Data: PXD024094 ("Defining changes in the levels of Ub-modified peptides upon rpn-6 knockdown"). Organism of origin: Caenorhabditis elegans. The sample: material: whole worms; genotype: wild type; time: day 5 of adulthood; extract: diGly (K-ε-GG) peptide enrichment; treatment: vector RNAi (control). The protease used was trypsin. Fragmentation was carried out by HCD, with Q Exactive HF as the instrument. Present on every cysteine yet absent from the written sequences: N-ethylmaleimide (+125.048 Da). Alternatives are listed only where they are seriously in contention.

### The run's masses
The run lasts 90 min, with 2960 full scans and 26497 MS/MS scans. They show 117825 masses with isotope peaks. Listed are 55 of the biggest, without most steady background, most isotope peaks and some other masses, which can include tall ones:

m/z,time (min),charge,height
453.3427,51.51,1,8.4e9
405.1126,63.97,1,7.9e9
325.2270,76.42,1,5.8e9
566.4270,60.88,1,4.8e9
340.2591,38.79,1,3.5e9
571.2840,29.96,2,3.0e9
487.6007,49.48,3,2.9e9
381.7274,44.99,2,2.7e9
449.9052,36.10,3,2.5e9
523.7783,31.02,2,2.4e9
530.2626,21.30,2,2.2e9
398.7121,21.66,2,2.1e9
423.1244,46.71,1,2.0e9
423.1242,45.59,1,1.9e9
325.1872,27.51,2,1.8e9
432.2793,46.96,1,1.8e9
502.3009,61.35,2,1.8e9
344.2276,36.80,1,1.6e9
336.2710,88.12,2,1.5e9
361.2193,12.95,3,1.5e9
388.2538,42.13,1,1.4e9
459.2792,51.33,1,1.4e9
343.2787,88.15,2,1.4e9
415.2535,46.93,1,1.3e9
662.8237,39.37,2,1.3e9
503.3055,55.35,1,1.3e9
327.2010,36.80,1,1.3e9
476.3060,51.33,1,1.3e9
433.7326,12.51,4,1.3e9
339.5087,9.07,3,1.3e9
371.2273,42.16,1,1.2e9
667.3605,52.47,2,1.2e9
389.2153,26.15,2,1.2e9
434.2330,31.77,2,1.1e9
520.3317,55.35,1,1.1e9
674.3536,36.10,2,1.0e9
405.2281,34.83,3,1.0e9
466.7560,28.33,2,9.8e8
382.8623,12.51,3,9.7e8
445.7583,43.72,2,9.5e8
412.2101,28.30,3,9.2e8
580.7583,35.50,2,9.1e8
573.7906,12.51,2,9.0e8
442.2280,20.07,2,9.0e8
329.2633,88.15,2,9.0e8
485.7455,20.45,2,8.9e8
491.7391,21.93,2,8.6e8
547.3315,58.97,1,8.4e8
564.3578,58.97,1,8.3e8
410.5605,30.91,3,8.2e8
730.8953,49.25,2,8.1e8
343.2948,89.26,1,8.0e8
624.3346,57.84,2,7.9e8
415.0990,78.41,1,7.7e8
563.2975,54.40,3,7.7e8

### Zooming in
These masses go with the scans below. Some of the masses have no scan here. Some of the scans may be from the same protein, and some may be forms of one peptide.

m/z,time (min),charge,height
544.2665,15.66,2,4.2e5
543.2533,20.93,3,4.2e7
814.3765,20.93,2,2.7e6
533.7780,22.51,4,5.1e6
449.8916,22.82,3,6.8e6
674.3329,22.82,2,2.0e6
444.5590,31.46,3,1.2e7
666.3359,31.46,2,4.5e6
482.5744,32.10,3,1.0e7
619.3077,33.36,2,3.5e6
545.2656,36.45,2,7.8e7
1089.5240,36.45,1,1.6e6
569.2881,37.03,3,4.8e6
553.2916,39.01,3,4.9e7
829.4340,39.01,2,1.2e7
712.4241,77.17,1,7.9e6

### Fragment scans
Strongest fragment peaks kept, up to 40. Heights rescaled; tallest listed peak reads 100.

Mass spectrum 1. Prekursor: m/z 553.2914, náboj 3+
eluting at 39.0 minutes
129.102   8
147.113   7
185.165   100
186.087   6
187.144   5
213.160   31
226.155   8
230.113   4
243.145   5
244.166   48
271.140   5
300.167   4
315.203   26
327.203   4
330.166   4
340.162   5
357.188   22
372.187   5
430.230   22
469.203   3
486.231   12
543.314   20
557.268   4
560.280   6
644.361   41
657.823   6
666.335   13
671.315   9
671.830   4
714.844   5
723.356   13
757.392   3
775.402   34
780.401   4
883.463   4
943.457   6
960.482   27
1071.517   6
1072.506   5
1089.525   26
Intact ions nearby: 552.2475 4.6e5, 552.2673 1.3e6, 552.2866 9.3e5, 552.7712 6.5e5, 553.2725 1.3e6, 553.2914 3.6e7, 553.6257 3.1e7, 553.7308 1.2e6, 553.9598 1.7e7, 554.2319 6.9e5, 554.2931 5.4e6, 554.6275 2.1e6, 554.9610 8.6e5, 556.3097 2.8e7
Peptide call: VINK[GG]EGQMTIDAPK (99%)
Protein: Stress-induced protein 1 (sip-1, Q20363)
Explained peaks:
- a2, 185.165
- y2, 244.166
- y6, 644.361
- y7, 775.402
- b2, 213.160
- y9, 960.482
- y3, 315.203
- y10, 1089.525
- internal-NK[GG], 357.188
- y4, 430.230
- y5, 543.314
- y11++, 666.335
- y12++, 723.356
- internal-NK[GG]E, 486.231
- y2-H2O, 226.155
- y1-H2O, 129.102
- y1, 147.113
- y9-NH3, 943.457
- y11-NH3++, 657.823
- y10-H2O, 1071.517
- internal-GQ, 186.087
- y10-NH3, 1072.506
- internal-K[GG]E, 372.187
- y12-NH3++, 714.844
- b3, 327.203
- internal-TID, 330.166
- internal-K[GG]EGQ, 557.268
- b7, 883.463
- y7-H2O, 757.392

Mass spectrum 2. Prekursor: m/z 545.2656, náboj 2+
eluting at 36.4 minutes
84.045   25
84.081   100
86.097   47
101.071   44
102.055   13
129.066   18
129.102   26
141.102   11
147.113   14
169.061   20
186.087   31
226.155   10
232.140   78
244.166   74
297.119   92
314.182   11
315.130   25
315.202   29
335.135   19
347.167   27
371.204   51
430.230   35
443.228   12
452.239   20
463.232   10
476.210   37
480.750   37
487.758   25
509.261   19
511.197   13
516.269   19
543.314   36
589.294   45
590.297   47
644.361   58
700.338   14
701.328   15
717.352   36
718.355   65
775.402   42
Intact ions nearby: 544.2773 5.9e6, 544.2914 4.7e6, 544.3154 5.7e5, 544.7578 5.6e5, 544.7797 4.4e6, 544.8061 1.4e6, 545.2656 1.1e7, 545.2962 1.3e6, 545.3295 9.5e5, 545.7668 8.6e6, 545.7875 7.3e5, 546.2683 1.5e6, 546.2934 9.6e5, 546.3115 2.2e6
Compared with scan 1, the neutral mass is about 568.34 Da lighter. Recurring here: that scan's y1, y2, y3, y4, y5, y6 and y7. Moved by the same mass: scan 1's b7 to 315.130 (b3 here).
Peptide call: EGQMTIDAPK (99%)
Protein: Stress-induced protein 1 (sip-1, Q20363)
Explained peaks:
- imm(K-NH3), 84.081
- b3-H2O, 297.119
- y2, 244.166
- y6, 644.361
- imm(L/I), 86.097
- imm(Q), 101.071
- y7, 775.402
- y5, 543.314
- y4, 430.230
- internal-GQ, 186.087
- y3, 315.202
- y1-H2O, 129.102
- imm(E-H2O), 84.045
- b3, 315.130
- b2-H2O, 169.061
- y1, 147.113
- a1, 102.055
- y8-H2O++, 443.228
- y2-H2O, 226.155

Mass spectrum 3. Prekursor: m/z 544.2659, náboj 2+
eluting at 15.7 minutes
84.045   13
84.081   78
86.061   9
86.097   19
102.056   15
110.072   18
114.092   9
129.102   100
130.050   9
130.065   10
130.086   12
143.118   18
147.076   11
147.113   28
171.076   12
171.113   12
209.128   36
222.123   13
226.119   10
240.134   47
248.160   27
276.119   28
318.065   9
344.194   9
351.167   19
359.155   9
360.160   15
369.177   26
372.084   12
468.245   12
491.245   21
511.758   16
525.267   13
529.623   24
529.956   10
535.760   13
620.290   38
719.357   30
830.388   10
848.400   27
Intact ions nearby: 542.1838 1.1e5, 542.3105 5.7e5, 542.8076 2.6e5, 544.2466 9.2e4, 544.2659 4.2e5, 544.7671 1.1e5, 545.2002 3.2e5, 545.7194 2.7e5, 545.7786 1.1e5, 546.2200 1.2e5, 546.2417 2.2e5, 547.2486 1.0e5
Peptide call: [Gln->pyro-Glu]-QKEVENETK (99%)
Protein: ATPase family AAA domain-containing protein 3 (atad-3, Q20748)
Explained peaks:
- y1-H2O, 129.102
- imm(K-NH3), 84.081
- b2, 240.134
- y5, 620.290
- y6, 719.357
- y1, 147.113
- y2, 248.160
- y7, 848.400
- b3, 369.177
- y4, 491.245
- b3-H2O, 351.167
- imm(E), 102.056
- a1, 84.045
- b2-H2O, 222.123
- b4, 468.245
- y1-NH3, 130.086
- y7-H2O, 830.388

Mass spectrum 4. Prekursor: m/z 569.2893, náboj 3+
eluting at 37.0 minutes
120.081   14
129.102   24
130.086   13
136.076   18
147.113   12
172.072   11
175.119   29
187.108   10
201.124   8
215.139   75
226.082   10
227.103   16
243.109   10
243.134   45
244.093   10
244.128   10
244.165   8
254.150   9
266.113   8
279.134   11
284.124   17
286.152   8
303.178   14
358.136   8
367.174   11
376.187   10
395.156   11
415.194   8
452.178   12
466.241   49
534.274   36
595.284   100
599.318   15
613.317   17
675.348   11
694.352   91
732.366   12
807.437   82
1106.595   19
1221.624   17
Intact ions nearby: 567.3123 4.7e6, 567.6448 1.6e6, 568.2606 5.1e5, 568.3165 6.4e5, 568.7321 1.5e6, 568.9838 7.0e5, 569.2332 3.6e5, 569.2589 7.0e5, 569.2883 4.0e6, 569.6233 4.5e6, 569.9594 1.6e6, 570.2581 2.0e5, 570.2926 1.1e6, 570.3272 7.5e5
Peptide call: IENGADGK[GG]LVEYQR (99%)
Protein: BRCA1-associated protein homolog 2 (brap-2, Q95QN6)
Explained peaks:
- y4, 595.284
- y5, 694.352
- y6, 807.437
- a2, 215.139
- y3, 466.241
- b2, 243.134
- y1, 175.119
- y8, 1106.595
- imm(Y), 136.076
- y9, 1221.624
- y2, 303.178
- y12++, 732.366
- y11++, 675.348
- internal-NG, 172.072
- internal-EN, 244.093
- internal-EN-H2O, 226.082
- internal-NGA, 243.109
- internal-DGK[GG], 415.194
- internal-NGAD, 358.136
- y2-NH3, 286.152

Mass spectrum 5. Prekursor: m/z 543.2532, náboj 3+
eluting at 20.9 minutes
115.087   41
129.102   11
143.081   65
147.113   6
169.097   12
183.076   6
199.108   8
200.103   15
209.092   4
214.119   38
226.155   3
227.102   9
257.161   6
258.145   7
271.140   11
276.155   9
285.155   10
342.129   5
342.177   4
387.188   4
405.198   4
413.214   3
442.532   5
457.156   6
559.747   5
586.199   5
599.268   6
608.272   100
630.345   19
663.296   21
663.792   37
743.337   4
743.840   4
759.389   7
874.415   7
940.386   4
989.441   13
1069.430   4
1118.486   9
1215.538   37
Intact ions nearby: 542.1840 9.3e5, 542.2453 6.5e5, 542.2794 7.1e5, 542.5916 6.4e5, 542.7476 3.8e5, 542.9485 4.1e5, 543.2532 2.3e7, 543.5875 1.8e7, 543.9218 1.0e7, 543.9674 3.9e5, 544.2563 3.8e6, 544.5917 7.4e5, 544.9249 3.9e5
Peptide call: AAAAQPEDDEPKEEK (99%)
Protein: Probable elongation factor 1-gamma (eef-1G, P54412)
Explained peaks:
- y10++, 608.272
- b2, 143.081
- a2, 115.087
- b3, 214.119
- y11-NH3++, 663.792
- y10, 1215.538
- y11-H2O++, 663.296
- y5, 630.345
- internal-AQ, 200.103
- y8, 989.441
- y1-H2O, 129.102
- internal-AAQ, 271.140
- b4, 285.155
- y2, 276.155
- y9, 1118.486
- internal-PE, 227.102
- internal-PE-CO, 199.108
- y2-H2O, 258.145
- y7, 874.415
- y6, 759.389
- a4, 257.161
- internal-PEDD, 457.156
- y1, 147.113
- y10-H2O++, 599.268
- internal-PEDDE, 586.199
- y9++, 559.747
- internal-PED, 342.129
- y13++ iso1, 743.840
- internal-PE-H2O, 209.092
- y3, 405.198
- y13++, 743.337
- internal-AAAQ, 342.177
- y3-H2O, 387.188
- b5, 413.214
- internal-PK, 226.155

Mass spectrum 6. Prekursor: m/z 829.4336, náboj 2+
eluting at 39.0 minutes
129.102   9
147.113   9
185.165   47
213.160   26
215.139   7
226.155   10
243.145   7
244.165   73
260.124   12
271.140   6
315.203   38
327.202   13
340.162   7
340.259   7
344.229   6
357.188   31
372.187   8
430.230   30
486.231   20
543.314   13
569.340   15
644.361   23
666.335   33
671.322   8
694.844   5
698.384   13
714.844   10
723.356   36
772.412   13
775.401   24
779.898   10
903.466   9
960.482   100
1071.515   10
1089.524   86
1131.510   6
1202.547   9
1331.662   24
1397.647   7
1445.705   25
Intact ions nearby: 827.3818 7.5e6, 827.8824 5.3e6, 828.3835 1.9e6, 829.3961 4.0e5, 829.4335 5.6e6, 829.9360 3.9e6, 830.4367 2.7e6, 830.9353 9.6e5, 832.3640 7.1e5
The same neutral mass as scan 1, in a different charge state and at about the same time. Recurring here: that scan's y4, y5, y6, y7, y9, y10, y11++ and y12++.
Peptide call: VINK[GG]EGQMTIDAPK (99%)
Protein: Stress-induced protein 1 (sip-1, Q20363)
Explained peaks:
- y9, 960.482
- y10, 1089.524
- y2, 244.165
- a2, 185.165
- y3, 315.203
- y12++, 723.356
- y11++, 666.335
- internal-NK[GG], 357.188
- y4, 430.230
- b2, 213.160
- y12, 1445.705
- y7, 775.401
- y11, 1331.662
- y6, 644.361
- internal-NK[GG]E, 486.231
- b4, 569.340
- b5, 698.384
- b3, 327.202
- y5, 543.314
- y13++, 779.898
- y2-H2O, 226.155
- y12-NH3++, 714.844
- y10-H2O, 1071.515
- y1, 147.113
- y8, 903.466
- y1-H2O, 129.102
- internal-K[GG]E, 372.187
- internal-TI, 215.139

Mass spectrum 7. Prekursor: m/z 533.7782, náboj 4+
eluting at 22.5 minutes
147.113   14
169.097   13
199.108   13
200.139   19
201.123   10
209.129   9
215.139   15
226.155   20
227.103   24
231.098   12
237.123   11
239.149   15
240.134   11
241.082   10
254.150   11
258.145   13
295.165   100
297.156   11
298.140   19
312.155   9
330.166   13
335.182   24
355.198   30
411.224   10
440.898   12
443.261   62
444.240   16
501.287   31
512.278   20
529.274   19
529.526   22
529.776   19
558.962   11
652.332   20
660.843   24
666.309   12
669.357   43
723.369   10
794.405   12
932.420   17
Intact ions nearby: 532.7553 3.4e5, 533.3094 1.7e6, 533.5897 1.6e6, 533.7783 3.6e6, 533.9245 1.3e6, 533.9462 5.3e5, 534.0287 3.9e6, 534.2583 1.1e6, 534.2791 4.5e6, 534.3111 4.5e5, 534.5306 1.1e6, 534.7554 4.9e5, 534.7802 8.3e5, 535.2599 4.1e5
Peptide call: EEAKPEKPAEPKEPEPAQK (90%)
Protein: Pyr_redox_2 domain-containing protein (wah-1, Q9U229)
Explained peaks:
- y4, 443.261
- y6, 669.357
- internal-KPE, 355.198
- y6++, 335.182
- internal-PE, 227.103
- y12++, 660.843
- parent-NH3++++, 529.526
- y6-NH3, 652.332
- y9++, 512.278
- internal-KP, 226.155
- internal-AK, 200.139
- internal-PAE, 298.140
- parent-NH3++++ iso1, 529.776
- parent-H2O++++, 529.274
- y1, 147.113
- y2-NH3, 258.145
- internal-PE-CO, 199.108
- internal-PA, 169.097
- y12+++, 440.898
- b7-H2O, 794.405
- b6-H2O, 666.309
- a2, 231.098
- internal-PAQ, 297.156
- y15+++, 558.962
- b2-H2O, 241.082
- b13-H2O++, 723.369

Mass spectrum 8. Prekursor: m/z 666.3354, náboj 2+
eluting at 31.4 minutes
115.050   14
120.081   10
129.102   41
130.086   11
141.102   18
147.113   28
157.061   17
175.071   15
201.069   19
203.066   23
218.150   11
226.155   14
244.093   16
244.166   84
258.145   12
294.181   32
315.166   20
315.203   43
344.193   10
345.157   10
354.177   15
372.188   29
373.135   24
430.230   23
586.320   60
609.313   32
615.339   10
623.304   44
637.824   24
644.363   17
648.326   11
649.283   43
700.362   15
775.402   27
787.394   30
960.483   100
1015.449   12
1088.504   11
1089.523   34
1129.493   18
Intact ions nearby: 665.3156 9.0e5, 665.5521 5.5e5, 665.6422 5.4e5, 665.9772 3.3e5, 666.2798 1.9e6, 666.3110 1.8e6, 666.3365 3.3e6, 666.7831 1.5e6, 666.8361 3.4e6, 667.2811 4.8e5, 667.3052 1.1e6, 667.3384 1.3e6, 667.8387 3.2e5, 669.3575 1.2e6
Compared with scan 2, this peptide measures about 242.14 Da heavier. The peaks in common include that scan's y1, y2, y3, y4, y6 and y7.
Peptide call: NKEGQMTIDAPK (99%)
Protein: Stress-induced protein 1 (sip-1, Q20363)
Explained peaks:
- y9, 960.483
- y2, 244.166
- y3, 315.203
- y1-H2O, 129.102
- y10, 1089.523
- y11++, 609.313
- b3, 372.188
- y1, 147.113
- y7, 775.402
- y4, 430.230
- internal-KEG, 315.166
- y6, 644.363
- b3-H2O, 354.177
- y2-H2O, 226.155
- internal-KE, 258.145
- b10, 1088.504
- y1-NH3, 130.086
- a3, 344.193

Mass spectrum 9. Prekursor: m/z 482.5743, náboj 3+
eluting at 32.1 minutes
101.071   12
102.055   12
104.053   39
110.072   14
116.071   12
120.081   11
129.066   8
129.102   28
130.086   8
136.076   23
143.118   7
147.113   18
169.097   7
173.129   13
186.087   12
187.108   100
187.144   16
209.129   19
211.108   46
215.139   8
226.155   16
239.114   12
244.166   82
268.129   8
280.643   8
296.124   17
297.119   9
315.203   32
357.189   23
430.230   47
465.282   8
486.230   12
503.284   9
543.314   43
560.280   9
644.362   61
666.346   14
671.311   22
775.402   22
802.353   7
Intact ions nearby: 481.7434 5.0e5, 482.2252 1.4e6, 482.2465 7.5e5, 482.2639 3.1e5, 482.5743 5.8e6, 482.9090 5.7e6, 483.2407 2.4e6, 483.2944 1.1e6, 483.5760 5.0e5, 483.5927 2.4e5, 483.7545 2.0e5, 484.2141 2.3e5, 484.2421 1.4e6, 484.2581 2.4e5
Relative to scan 8, this peptide measures about 114.04 Da heavier. Shared peaks include that scan's y1, y2, y3, y4, y6 and y7. Moved by the same mass: scan 8's b3 to 486.230.
Peptide call: NK[GG]EGQMTIDAPK (99%)
Protein: Stress-induced protein 1 (sip-1, Q20363)
Explained peaks:
- y2, 244.166
- y6, 644.362
- y4, 430.230
- y5, 543.314
- imm(M), 104.053
- y3, 315.203
- y1-H2O, 129.102
- b2, 357.189
- b5, 671.311
- y7, 775.402
- y1, 147.113
- y2-H2O, 226.155
- internal-TI-CO, 187.144
- imm(E), 102.055
- b3, 486.230
- imm(Q), 101.071
- internal-GQ, 186.087
- internal-TI, 215.139
- y1-NH3, 130.086
- b6, 802.353
- internal-AP, 169.097

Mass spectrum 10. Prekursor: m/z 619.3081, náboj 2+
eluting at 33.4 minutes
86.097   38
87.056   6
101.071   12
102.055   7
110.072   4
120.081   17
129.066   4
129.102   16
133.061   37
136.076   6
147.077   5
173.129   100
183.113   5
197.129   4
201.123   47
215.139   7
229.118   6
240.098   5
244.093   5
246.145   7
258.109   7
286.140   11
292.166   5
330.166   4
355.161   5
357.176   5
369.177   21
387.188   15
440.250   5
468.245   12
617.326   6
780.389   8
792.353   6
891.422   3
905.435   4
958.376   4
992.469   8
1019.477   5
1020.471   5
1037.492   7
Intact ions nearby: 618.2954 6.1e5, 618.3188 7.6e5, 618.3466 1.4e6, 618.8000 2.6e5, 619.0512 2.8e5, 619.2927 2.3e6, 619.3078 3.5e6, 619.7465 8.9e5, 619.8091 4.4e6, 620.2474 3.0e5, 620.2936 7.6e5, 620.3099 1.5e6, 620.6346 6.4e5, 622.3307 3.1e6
Peptide call: TVEQYKNELN (99%)
Protein: Probable elongation factor 1-gamma (eef-1G, P54412)
Explained peaks:
- a2, 173.129
- b2, 201.123
- imm(L/I), 86.097
- y1, 133.061
- imm(Q), 101.071
- b8, 992.469
- y6, 780.389
- internal-EQ, 258.109
- y2, 246.145
- y8, 1037.492
- imm(E), 102.055
- y5, 617.326
- imm(N), 87.056
- imm(Y), 136.076
- y2-NH3, 229.118
- internal-EQ-H2O, 240.098
- y3-H2O, 357.176
- internal-YK, 292.166
- internal-NE, 244.093
- y8-NH3, 1020.471
- y8-H2O, 1019.477
- b2-H2O, 183.113
- b3, 330.166
- y7-NH3, 891.422

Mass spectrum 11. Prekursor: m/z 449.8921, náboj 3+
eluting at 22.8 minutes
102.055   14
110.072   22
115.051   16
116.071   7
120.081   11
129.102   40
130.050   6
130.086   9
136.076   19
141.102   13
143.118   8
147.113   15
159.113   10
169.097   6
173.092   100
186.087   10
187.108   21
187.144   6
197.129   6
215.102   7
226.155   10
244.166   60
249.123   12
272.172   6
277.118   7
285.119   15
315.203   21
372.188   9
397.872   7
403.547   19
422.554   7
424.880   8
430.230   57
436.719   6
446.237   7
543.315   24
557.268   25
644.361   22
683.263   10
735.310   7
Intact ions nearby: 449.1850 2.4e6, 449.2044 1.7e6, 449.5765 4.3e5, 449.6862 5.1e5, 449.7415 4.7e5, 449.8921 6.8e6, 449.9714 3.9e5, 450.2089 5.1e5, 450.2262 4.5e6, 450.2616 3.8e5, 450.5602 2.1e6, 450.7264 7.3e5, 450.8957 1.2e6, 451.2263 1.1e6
Against scan 8, this peptide measures about 16.00 Da heavier. The peaks in common include that scan's b3, y1, y2, y3, y4 and y6.
Peptide call: NKEGQM[Oxidation]TIDAPK (99%)
Protein: Stress-induced protein 1 (sip-1, Q20363)
Explained peaks:
- y2, 244.166
- y4, 430.230
- y1-H2O, 129.102
- b5, 557.268
- y5, 543.315
- y6, 644.361
- y3, 315.203
- y1, 147.113
- imm(E), 102.055
- y2-H2O, 226.155
- b3, 372.188
- y1-NH3, 130.086

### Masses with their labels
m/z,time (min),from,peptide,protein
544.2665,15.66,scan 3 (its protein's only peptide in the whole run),[Gln->pyro-Glu]-QKEVENETK,atad-3 (rests on one peptide)
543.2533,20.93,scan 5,AAAAQPEDDEPKEEK,eef-1G
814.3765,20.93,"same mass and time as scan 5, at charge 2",AAAAQPEDDEPKEEK,eef-1G
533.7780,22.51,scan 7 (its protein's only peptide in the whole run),EEAKPEKPAEPKEPEPAQK,wah-1 (rests on one peptide)
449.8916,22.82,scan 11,NKEGQM[Oxidation]TIDAPK,sip-1
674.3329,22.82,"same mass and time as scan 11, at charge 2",NKEGQM[Oxidation]TIDAPK,sip-1
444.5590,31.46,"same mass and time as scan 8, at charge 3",NKEGQMTIDAPK,sip-1
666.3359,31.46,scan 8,NKEGQMTIDAPK,sip-1
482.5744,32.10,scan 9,NK[GG]EGQMTIDAPK,sip-1
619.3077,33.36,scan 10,TVEQYKNELN,eef-1G
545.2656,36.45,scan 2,EGQMTIDAPK,sip-1
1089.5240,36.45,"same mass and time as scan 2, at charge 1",EGQMTIDAPK,sip-1
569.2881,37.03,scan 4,IENGADGK[GG]LVEYQR,brap-2
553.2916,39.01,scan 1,VINK[GG]EGQMTIDAPK,sip-1
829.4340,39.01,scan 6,VINK[GG]EGQMTIDAPK,sip-1
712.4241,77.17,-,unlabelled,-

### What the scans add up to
- Scans 1, 2, 6, 8, 9 and 11: 3 peptides of Stress-induced protein 1 (sip-1, Q20363). These scans cover residues 113-126 of its 159 residues.
- Scans 5 and 10: 2 peptides of Probable elongation factor 1-gamma (eef-1G, P54412). These scans cover residues 105-114 and 224-238 of its 398 residues.